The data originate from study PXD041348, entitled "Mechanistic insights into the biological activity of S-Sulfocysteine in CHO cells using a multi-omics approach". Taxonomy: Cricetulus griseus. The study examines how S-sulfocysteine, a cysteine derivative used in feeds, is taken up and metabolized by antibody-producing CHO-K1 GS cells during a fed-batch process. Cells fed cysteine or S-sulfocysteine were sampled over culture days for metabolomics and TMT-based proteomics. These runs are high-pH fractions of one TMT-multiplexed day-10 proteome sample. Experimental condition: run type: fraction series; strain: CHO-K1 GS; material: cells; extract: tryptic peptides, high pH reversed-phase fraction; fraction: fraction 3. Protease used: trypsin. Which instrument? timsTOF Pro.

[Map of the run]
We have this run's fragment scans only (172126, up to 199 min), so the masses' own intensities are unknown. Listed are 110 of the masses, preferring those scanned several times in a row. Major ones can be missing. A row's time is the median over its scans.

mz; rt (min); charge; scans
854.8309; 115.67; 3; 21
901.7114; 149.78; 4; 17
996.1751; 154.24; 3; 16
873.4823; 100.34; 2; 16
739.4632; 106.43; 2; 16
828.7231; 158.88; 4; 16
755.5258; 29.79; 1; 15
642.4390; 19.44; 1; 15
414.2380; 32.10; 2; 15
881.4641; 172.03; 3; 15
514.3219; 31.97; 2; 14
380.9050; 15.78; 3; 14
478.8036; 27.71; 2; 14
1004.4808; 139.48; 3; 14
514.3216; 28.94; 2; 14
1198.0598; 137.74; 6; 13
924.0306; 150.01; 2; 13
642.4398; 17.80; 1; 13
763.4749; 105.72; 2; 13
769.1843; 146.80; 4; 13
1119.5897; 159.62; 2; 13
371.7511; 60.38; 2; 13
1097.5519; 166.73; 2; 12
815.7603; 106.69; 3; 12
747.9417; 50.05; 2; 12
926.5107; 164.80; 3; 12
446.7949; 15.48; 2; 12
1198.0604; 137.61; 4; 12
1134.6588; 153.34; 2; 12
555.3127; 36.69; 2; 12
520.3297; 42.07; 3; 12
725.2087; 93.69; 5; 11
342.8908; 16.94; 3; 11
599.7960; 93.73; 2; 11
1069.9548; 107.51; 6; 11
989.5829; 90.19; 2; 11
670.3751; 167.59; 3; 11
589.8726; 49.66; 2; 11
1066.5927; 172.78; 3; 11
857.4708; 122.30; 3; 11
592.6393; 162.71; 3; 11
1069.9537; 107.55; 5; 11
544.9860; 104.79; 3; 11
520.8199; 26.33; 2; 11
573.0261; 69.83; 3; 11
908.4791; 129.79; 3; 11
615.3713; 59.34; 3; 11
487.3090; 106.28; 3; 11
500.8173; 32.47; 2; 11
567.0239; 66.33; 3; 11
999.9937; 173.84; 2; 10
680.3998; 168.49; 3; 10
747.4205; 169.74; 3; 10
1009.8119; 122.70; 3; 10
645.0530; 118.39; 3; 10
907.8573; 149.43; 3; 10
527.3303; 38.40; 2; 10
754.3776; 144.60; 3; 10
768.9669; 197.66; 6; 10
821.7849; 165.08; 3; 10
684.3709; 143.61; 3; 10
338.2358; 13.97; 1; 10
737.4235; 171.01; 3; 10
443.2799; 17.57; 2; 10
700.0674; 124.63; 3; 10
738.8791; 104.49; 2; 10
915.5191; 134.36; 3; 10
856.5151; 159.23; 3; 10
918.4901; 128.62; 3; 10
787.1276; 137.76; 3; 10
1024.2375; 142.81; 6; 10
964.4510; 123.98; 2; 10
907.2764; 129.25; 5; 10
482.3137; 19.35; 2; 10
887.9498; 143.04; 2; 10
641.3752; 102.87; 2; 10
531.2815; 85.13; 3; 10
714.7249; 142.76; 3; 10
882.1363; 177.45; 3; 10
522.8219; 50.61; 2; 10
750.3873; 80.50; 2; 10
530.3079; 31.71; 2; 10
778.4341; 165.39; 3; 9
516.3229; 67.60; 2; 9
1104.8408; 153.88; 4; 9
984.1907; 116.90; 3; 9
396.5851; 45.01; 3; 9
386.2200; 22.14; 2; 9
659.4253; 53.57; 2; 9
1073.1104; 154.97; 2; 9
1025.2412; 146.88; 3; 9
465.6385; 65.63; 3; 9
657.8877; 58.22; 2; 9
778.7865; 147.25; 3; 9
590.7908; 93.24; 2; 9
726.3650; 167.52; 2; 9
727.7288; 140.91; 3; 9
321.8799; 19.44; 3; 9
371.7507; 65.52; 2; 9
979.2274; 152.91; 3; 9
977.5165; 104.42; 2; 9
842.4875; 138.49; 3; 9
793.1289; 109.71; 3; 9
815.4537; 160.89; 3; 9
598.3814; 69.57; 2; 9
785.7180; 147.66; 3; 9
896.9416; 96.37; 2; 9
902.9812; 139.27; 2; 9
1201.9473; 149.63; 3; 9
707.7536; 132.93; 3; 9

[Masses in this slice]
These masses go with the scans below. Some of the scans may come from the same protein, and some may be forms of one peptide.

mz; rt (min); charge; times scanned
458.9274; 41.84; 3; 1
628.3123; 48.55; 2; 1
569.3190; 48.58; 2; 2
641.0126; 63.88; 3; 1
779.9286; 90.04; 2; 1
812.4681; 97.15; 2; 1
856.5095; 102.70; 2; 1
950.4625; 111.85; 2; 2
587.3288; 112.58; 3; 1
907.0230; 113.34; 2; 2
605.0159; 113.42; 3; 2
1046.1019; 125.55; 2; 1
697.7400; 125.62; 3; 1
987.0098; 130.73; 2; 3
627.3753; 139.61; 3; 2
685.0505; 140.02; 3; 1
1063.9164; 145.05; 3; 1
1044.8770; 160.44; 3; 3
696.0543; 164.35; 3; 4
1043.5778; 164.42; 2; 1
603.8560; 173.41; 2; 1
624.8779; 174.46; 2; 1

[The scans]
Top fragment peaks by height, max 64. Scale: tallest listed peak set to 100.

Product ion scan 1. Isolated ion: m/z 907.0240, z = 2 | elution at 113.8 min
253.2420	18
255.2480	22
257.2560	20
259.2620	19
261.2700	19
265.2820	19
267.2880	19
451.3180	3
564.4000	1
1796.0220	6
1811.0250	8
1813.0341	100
Fragment matches: 1813.0341 is precursor | 451.3180 is y1 | 564.4000 is y2
Peptide candidates:
1. [+304.2071]-MLEENTNILK[+304.2071] [60%]

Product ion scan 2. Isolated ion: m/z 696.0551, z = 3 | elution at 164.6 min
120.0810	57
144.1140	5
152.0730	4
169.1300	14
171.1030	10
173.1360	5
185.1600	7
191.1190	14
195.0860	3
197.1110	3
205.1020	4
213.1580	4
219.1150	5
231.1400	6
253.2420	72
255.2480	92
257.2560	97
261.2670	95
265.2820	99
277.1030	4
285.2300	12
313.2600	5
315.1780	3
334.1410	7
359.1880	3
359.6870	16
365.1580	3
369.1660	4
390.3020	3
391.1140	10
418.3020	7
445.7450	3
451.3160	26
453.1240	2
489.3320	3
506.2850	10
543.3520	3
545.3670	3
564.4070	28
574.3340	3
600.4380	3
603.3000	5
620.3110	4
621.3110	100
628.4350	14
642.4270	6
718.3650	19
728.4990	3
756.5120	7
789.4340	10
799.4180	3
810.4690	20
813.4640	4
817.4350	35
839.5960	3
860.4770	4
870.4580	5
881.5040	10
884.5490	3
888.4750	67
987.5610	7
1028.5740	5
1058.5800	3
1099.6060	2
Fragment matches: 621.3110 is b3 | 888.4750 is b6 | 120.0810 is imm(F) | 817.4350 is b5 | 564.4070 is y2 | 451.3160 is y1 | 810.4690 is y4 | 718.3650 is b4 | 506.2850 is b2 | 881.5040 is y5 | 987.5610 is b7 | 334.1410 is internal FAD | 870.4580 is b6-18 | 1028.5740 is y6 | 603.3000 is b3-18 | 860.4770 is a6 | 799.4180 is b5-18 | 1058.5800 is b8 | 1099.6060 is y7
Peptide candidates:
1. [+304.2071]-SNDPVAVAFADMLK[+304.2071] [99%]

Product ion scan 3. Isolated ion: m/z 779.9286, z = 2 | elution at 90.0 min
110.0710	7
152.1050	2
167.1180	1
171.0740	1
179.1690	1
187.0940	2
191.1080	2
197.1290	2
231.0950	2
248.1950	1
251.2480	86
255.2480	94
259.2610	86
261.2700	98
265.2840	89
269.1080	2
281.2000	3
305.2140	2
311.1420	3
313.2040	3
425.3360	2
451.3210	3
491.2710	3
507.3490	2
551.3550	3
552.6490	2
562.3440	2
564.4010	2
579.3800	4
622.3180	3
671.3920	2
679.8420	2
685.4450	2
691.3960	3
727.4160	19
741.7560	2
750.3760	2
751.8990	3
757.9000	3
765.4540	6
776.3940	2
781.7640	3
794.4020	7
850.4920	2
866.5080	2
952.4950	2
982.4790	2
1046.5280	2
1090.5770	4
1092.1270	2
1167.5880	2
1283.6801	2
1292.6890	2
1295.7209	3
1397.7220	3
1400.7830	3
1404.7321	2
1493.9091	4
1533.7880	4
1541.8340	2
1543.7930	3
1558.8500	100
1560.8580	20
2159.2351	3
Fragment matches: 1558.8500 is precursor | 794.4020 is b5 | 765.4540 is y3 | 579.3800 is y2 | 622.3180 is b3 | 491.2710 is b2 | 451.3210 is y1 | 776.3940 is b5-18 | 305.2140 is tag ion | 562.3440 is y2-17 | 866.5080 is y4
Peptide candidates:
1. [+304.2071]-ADMATWQK[+304.2071] [90%]

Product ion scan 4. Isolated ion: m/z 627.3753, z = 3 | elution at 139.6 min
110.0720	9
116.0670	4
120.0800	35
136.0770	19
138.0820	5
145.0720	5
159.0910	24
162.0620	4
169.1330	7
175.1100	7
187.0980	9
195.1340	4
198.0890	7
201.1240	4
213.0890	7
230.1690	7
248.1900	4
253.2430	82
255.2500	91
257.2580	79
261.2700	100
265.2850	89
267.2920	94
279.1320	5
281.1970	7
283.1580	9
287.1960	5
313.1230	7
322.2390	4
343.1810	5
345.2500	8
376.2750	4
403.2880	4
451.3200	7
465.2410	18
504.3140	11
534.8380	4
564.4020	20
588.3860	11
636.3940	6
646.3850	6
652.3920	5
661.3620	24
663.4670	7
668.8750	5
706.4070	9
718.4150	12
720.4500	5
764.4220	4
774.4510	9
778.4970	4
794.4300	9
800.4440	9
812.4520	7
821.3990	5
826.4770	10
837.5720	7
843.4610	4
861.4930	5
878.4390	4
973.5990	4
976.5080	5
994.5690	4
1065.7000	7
Fragment matches: 661.3620 is b3 | 564.4020 is y2 | 465.2410 is b1 | 774.4510 is b4 | 451.3200 is y1 | 663.4670 is y3 | 861.4930 is b5 | 778.4970 is y4 | 843.4610 is b5-18
Peptide candidates:
1. [+304.2071]-C[+57.0215]PVLSLQDVIK[+304.2071] [90%]

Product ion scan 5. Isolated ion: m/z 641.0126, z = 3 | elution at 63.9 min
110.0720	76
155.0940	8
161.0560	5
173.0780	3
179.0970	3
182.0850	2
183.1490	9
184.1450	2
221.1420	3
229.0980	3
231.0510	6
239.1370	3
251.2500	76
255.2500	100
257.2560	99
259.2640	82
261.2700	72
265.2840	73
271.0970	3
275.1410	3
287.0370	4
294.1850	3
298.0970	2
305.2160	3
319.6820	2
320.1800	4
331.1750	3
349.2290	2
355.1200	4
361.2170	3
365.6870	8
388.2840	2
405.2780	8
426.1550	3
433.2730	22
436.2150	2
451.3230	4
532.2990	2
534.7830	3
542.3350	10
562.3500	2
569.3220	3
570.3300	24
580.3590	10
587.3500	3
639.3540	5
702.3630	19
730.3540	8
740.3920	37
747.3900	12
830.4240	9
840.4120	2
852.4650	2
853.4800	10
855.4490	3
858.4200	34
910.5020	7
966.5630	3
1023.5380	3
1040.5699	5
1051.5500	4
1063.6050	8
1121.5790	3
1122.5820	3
Fragment matches: 110.0720 is imm(H) | 740.3920 is y3 | 858.4200 is b4 | 570.3300 is b2 | 433.2730 is b1 | 702.3630 is a3 | 853.4800 is y4 | 542.3350 is a2 | 580.3590 is y2 | 830.4240 is a4 | 1063.6050 is y6 | 365.6870 is b3(2+) | 730.3540 is b3 | 405.2780 is a1 | 1051.5500 is b6-17 | 451.3230 is y1 | 534.7830 is b6(2+) | 426.1550 is internal HC[+57.0215]Q | 966.5630 is y5 | 305.2160 is tag ion | 840.4120 is b4-18 | 562.3500 is y2-18
Peptide candidates:
1. [+304.2071]-QHC[+57.0215]QPLIC[+57.0215]EK[+304.2071] [99%]

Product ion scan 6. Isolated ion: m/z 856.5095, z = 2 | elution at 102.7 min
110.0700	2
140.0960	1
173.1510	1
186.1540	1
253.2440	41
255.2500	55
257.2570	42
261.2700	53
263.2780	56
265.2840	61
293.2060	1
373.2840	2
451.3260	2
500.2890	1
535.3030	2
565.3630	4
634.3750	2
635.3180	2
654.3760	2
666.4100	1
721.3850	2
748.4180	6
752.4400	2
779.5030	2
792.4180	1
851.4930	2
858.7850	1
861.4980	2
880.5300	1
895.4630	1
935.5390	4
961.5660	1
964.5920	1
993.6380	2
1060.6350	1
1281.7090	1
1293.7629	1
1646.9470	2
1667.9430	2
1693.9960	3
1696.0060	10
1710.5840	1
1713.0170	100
Fragment matches: 748.4180 is b4 | 752.4400 is y4 | 861.4980 is b5 | 451.3260 is y1 | 1293.7629 is y9 | 964.5920 is y6
Peptide candidates:
1. [+304.2071]-NSELLVVSDK[+304.2071] [90%]

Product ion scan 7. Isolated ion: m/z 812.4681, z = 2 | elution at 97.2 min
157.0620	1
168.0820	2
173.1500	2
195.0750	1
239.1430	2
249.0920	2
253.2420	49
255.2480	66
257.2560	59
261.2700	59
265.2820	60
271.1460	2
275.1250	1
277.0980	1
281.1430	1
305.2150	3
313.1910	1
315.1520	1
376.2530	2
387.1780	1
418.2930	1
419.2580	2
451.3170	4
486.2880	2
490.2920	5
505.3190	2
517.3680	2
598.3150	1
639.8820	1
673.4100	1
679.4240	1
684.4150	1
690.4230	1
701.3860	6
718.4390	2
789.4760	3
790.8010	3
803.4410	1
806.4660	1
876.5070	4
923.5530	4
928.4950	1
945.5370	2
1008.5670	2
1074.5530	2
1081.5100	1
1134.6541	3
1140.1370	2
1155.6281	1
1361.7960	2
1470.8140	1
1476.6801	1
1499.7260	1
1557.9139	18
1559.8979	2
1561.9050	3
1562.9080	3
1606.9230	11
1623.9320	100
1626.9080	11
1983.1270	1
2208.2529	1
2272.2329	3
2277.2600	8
Fragment matches: 1623.9320 is precursor | 701.3860 is b4 | 490.2920 is b2 | 923.5530 is y5 | 451.3170 is y1 | 1134.6541 is y7 | 305.2150 is tag ion | 376.2530 is b1 | 1074.5530 is b7 | 928.4950 is b6-17 | 679.4240 is y3 | 1155.6281 is b8-18
Peptide candidates:
1. [+304.2071]-ANPNPFEVK[+304.2071] [90%]

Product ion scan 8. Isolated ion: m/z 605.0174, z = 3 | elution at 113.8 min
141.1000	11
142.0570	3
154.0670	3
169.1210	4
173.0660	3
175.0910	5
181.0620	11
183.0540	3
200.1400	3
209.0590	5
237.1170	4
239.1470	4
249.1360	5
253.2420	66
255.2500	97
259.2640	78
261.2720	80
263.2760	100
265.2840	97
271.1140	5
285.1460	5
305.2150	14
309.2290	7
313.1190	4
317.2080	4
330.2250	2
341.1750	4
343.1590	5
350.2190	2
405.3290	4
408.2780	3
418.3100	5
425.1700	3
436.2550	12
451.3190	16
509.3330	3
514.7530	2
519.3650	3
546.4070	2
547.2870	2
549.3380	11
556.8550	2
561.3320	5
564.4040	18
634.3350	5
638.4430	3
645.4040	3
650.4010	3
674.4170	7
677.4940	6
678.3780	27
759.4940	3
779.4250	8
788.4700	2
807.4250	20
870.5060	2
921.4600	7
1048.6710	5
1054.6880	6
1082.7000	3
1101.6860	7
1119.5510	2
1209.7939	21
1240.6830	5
Fragment matches: 678.3780 is b3 | 807.4250 is b4 | 564.4040 is y2 | 451.3190 is y1 | 305.2150 is tag ion | 436.2550 is b1 | 549.3380 is b2 | 779.4250 is a4 | 921.4600 is b5 | 677.4940 is y3
Peptide candidates:
1. [+304.2071]-MLEENTNILK[+304.2071] [90%]

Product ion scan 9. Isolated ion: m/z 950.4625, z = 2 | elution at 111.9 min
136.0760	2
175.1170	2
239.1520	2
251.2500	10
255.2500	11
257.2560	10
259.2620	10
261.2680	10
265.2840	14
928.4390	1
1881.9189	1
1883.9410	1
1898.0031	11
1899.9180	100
Fragment matches: 1899.9180 is precursor | 136.0760 is imm(Y) | 175.1170 is y1
Peptide candidates:
1. [+304.2071]-YGYGLDSGFC[+57.0215]TISR [60%]

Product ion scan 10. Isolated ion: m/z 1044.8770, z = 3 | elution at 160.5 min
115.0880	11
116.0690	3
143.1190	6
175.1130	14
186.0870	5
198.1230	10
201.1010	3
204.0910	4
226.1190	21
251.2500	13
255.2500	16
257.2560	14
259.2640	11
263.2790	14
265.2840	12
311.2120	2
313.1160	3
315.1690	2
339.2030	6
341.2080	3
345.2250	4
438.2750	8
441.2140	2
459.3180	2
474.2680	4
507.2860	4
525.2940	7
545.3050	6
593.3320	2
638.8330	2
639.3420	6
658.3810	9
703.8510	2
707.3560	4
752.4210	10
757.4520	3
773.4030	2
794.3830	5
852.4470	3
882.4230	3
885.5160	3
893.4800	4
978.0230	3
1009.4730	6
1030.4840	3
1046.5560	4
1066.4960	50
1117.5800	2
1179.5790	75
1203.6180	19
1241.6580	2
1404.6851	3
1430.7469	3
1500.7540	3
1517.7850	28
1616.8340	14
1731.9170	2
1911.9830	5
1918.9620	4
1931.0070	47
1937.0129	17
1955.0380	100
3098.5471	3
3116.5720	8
Fragment matches: no assignments
Peptide candidates: unknown

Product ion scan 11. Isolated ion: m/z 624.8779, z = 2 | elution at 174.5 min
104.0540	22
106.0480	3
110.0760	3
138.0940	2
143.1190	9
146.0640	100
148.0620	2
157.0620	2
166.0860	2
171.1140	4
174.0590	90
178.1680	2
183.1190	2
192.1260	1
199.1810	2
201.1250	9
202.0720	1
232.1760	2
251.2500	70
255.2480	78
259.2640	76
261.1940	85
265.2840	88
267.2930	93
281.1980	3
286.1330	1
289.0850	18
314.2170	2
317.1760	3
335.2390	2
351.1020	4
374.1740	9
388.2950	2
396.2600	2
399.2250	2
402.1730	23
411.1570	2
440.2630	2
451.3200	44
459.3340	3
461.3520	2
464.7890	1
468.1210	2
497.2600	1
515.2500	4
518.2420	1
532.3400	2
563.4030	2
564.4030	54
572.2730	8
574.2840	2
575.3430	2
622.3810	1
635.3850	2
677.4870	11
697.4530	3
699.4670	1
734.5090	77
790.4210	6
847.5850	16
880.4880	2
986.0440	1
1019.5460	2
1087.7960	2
Fragment matches: 146.0640 is a1 | 174.0590 is b1 | 734.5090 is y4 | 564.4030 is y2 | 451.3200 is y1 | 402.1730 is b3 | 104.0540 is imm(M) | 289.0850 is b2 | 847.5850 is y5 | 677.4870 is y3 | 143.1190 is internal IG-28 | 374.1740 is a3 | 572.2730 is b5 | 515.2500 is b4 | 171.1140 is internal IG | 399.2250 is internal DLIG
Peptide candidates:
1. [+42.0106]-MDLIGLLK[+304.2071] [99%]

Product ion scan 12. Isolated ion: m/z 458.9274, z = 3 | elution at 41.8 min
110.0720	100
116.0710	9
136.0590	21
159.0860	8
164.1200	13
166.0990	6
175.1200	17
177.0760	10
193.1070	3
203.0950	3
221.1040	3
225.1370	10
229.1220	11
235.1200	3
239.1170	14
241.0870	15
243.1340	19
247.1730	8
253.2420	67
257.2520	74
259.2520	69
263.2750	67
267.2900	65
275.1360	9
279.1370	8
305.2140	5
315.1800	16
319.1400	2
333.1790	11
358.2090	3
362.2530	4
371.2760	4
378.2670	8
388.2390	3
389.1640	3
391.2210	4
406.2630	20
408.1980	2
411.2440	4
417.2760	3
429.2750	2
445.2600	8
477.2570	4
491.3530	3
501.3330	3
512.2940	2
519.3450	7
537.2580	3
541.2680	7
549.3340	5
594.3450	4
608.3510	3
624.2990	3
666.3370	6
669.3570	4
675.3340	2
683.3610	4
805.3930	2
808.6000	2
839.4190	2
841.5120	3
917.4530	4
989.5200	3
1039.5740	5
Fragment matches: 110.0720 is imm(H) | 406.2630 is b1 | 243.1340 is y6(3+) | 175.1200 is y1 | 378.2670 is a1 | 519.3450 is b2 | 305.2140 is tag ion | 411.2440 is y3 | 491.3530 is a2 | 501.3330 is b2-18 | 512.2940 is y4
Peptide candidates:
1. [+304.2071]-TLETNTHVR [95%]

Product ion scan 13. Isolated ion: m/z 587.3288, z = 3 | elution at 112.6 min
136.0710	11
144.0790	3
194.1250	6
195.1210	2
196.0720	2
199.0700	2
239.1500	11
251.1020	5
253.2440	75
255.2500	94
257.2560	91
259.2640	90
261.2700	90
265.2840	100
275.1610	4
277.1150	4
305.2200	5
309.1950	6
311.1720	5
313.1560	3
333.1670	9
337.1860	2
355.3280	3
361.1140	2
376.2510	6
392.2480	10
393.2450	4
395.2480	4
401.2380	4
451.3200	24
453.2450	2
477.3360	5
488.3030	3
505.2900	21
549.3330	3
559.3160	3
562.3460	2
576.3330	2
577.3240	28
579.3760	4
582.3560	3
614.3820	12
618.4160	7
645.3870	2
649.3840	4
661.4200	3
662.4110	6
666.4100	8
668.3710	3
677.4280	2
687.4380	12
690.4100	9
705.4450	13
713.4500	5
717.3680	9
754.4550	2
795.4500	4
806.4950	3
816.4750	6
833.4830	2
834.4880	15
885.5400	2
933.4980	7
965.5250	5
Fragment matches: 451.3200 is y1 | 834.4880 is b5 | 705.4450 is b4 | 687.4380 is b4-18 | 392.2480 is b1 | 666.4100 is y3 | 618.4160 is b3 | 816.4750 is b5-18 | 965.5250 is b6 | 477.3360 is a2 | 795.4500 is y4 | 649.3840 is y3-17 | 579.3760 is y2 | 806.4950 is a5 | 562.3460 is y2-17
Peptide candidates:
1. [+304.2071]-SILSEMESQK[+304.2071] [90%]

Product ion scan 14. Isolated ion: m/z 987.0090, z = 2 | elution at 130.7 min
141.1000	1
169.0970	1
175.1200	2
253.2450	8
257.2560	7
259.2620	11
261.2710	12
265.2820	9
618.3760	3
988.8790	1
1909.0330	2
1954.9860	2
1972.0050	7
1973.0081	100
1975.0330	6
Fragment matches: 1973.0081 is precursor | 618.3760 is b3 | 175.1200 is y1
Peptide candidates:
1. [+304.2071]-DVVPAVYDC[+57.0215]TLNFR [60%]

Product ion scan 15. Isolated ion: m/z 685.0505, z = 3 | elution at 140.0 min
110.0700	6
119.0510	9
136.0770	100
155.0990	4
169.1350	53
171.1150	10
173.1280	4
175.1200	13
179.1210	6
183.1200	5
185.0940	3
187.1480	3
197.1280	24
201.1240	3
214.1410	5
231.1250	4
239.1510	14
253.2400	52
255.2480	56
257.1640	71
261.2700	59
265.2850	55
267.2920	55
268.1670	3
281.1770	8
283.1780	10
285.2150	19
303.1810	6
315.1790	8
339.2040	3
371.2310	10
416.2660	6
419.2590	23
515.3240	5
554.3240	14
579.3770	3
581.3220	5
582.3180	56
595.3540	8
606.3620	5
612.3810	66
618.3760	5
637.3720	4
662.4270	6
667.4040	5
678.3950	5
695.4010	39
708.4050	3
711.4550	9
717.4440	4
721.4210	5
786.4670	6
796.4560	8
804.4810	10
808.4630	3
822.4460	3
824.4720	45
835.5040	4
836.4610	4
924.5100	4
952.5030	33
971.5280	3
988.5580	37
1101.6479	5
Fragment matches: 136.0770 is imm(Y) | 257.1640 is y2-17 | 612.3810 is y6 | 582.3180 is b2 | 169.1350 is internal VP-28 | 695.4010 is b3 | 988.5580 is y9 | 952.5030 is b5 | 197.1280 is internal VP | 419.2590 is b1 | 554.3240 is a2 | 175.1200 is y1 | 711.4550 is y7 | 595.3540 is y6-17 | 416.2660 is y4 | 515.3240 is y5 | 667.4040 is a3 | 1101.6479 is y10 | 924.5100 is a5 | 268.1670 is internal PVA | 971.5280 is y9-17 | 808.4630 is y8-17 | 339.2040 is internal PVAA
Peptide candidates:
1. [+304.2071]-NYLEQIYNVPVAAVR [99%]

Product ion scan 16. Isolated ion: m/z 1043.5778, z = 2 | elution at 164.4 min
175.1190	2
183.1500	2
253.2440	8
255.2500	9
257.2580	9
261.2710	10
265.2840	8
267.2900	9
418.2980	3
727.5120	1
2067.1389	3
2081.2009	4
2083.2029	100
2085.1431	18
Fragment matches: no assignments
Peptide candidates:
1. [+304.2071]-SNDPVAVAFADMLK[+304.2071] [60%]

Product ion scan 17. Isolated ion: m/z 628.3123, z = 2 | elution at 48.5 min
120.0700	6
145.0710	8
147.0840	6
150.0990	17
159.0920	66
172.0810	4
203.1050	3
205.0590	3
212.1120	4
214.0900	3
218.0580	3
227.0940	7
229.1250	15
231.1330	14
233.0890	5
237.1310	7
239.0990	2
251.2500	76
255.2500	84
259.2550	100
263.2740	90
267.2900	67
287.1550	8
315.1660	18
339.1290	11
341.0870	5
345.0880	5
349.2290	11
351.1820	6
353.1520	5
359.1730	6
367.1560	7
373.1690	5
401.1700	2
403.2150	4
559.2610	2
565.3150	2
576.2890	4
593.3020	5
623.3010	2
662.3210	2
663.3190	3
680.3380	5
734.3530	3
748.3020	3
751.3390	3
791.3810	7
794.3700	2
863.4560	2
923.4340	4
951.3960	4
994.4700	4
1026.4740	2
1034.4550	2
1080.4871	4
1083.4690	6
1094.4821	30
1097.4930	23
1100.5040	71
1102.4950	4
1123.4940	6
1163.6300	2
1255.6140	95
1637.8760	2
Fragment matches: 1255.6140 is precursor | 159.0920 is imm(W) | 791.3810 is y8 | 359.1730 is y7-17(2+) | 680.3380 is b4 | 593.3020 is b3 | 576.2890 is y5 | 923.4340 is b6 | 994.4700 is b7 | 663.3190 is y6 | 734.3530 is y7 | 565.3150 is a3 | 559.2610 is y5-17 | 662.3210 is b4-18
Peptide candidates:
1. [+304.2071]-C[+57.0215]GASWGASR [90%]

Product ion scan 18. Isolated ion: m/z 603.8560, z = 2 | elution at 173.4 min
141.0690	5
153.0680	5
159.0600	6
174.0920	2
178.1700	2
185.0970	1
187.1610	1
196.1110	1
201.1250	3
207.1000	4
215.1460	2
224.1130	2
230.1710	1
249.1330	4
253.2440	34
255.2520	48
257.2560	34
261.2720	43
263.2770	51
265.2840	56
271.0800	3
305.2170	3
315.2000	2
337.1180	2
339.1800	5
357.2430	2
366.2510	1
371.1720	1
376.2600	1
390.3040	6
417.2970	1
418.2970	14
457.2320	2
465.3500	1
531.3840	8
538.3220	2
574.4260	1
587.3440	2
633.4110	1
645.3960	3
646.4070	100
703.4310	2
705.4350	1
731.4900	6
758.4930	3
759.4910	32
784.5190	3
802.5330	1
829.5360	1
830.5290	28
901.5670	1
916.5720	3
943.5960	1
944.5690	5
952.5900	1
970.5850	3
Fragment matches: 646.4070 is b3 | 759.4910 is b4 | 830.5290 is b5 | 418.2970 is b1 | 531.3840 is b2 | 390.3040 is a1 | 944.5690 is b6 | 916.5720 is a6 | 802.5330 is a5
Peptide candidates:
1. [+304.2071]-ILDIANML [95%]

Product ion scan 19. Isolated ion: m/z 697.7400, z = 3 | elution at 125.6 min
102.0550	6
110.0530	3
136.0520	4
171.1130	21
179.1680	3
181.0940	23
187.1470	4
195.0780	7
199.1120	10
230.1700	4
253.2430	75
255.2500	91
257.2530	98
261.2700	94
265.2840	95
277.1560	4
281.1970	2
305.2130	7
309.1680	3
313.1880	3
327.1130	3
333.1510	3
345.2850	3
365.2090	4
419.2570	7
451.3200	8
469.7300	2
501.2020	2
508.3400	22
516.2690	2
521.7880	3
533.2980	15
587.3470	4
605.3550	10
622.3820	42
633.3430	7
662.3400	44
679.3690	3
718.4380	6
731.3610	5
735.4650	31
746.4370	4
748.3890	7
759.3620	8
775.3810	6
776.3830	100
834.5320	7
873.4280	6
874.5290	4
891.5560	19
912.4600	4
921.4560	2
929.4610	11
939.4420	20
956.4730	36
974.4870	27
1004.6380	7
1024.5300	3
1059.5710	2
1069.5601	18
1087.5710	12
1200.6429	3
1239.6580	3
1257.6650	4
Fragment matches: 776.3830 is b4 | 662.3400 is b3 | 622.3820 is y3 | 956.4730 is b6-18 | 735.4650 is y4 | 974.4870 is b6 | 508.3400 is y2 | 171.1130 is internal LG | 891.5560 is y6 | 1069.5601 is b7-18 | 533.2980 is b2 | 1087.5710 is b7 | 605.3550 is y3-17 | 451.3200 is y1 | 759.3620 is b4-17 | 748.3890 is a4 | 1004.6380 is y7 | 305.2130 is tag ion | 834.5320 is y5 | 419.2570 is b1 | 873.4280 is b5 | 718.4380 is y4-17 | 102.0550 is imm(E) | 874.5290 is y6-17 | 1257.6650 is b9 | 1200.6429 is b8 | 1239.6580 is b9-18 | 516.2690 is b2-17 | 1059.5710 is a7
Peptide candidates:
1. [+304.2071]-NNENPTLLGVLNGK[+304.2071] [99%]

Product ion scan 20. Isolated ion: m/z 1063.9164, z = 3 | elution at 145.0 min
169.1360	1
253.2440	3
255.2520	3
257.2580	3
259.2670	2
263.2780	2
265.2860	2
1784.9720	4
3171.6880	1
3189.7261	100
Fragment matches: 3189.7261 is precursor | 1784.9720 is y13
Peptide candidates:
1. [+304.2071]-GETILPVFDEPPNPTNVEESLK[+304.2071]R [60%]

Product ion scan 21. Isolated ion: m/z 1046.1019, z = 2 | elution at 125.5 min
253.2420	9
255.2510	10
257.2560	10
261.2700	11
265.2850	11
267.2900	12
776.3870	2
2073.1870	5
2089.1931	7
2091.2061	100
Fragment matches: 2091.2061 is precursor | 776.3870 is b4
Peptide candidates:
1. [+304.2071]-NNENPTLLGVLNGK[+304.2071] [60%]

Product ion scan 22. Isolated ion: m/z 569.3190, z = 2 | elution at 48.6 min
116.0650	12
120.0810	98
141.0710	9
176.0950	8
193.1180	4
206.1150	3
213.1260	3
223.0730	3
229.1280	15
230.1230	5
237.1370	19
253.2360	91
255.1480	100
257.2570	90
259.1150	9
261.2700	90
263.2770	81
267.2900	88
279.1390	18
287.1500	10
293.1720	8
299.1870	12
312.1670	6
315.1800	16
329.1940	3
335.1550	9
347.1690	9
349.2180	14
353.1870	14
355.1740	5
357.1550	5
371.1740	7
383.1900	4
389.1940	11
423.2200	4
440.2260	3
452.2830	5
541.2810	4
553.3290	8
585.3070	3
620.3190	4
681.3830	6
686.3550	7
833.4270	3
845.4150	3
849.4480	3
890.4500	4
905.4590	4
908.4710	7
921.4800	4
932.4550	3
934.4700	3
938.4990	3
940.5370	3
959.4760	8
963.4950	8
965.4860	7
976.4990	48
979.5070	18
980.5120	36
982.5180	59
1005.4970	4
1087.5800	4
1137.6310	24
Fragment matches: 255.1480 is y2-17 | 120.0810 is imm(F) | 1137.6310 is precursor | 229.1280 is y4(2+) | 553.3290 is b2 | 686.3550 is y6 | 681.3830 is b3 | 312.1670 is y3-17 | 452.2830 is b1 | 849.4480 is b5-17 | 329.1940 is y3 | 440.2260 is y4-17 | 585.3070 is y5
Peptide candidates:
1. [+304.2071]-FTQQGPR [95%]

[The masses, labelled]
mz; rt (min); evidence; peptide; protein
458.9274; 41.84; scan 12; [+304.2071]-TLETNTHVR; Tmod3
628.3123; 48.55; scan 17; [+304.2071]-C[+57.0215]GASWGASR; Cdc42ep1
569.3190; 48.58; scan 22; [+304.2071]-FTQQGPR; Tmod3
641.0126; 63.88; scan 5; [+304.2071]-QHC[+57.0215]QPLIC[+57.0215]EK[+304.2071]; Nop14
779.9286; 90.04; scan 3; [+304.2071]-ADMATWQK[+304.2071]; Nop14
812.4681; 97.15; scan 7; [+304.2071]-ANPNPFEVK[+304.2071]; Nop14
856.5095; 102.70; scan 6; [+304.2071]-NSELLVVSDK[+304.2071]; Nop14
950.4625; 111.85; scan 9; [+304.2071]-YGYGLDSGFC[+57.0215]TISR (uncertain); Cdc42ep1, if the peptide is right
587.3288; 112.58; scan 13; [+304.2071]-SILSEMESQK[+304.2071]; Nop14
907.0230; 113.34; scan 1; [+304.2071]-MLEENTNILK[+304.2071] (uncertain); Tmod3, if the peptide is right
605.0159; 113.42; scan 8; [+304.2071]-MLEENTNILK[+304.2071]; Tmod3
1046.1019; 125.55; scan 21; [+304.2071]-NNENPTLLGVLNGK[+304.2071] (uncertain); Agpat4, if the peptide is right
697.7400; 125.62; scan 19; [+304.2071]-NNENPTLLGVLNGK[+304.2071]; Agpat4
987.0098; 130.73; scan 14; [+304.2071]-DVVPAVYDC[+57.0215]TLNFR (uncertain); Agpat4, if the peptide is right
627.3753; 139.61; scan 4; [+304.2071]-C[+57.0215]PVLSLQDVIK[+304.2071]; Nop14
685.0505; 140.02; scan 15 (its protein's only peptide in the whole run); [+304.2071]-NYLEQIYNVPVAAVR; Large ribosomal subunit protein uL23m (A0A061ID04) (rests on one peptide)
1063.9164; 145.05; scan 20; [+304.2071]-GETILPVFDEPPNPTNVEESLK[+304.2071]R (uncertain); Tmod3, if the peptide is right
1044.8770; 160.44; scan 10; not assigned; -
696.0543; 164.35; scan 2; [+304.2071]-SNDPVAVAFADMLK[+304.2071]; Tmod3
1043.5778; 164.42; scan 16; [+304.2071]-SNDPVAVAFADMLK[+304.2071] (uncertain); Tmod3, if the peptide is right
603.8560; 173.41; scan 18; [+304.2071]-ILDIANML; Gosr2
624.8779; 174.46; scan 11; [+42.0106]-MDLIGLLK[+304.2071]; Agpat4

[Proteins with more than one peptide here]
- Scans 2, 8, 12 and 22: 4 peptides of Tropomodulin 3 (Tmod3, A0A8C2M4F0). These scans cover residues 222-230, 239-252, 308-317 and 322-328 of its 352 residues. Scans 1, 16 and 20 may belong here too.
- Scans 3, 4, 5, 6, 7 and 13: 6 peptides of Nucleolar protein 14 (Nop14, A0A9J7EZJ4). These scans cover residues 27-35, 586-596, 650-667 and 744-763 of its 863 residues.
- Scans 11 and 19: 2 peptides of 1-acyl-sn-glycerol-3-phosphate acyltransferase delta (Agpat4, G3HGQ9). These scans cover residues 1-8 and 234-247 of its 378 residues. Scans 14 and 21 may belong here too.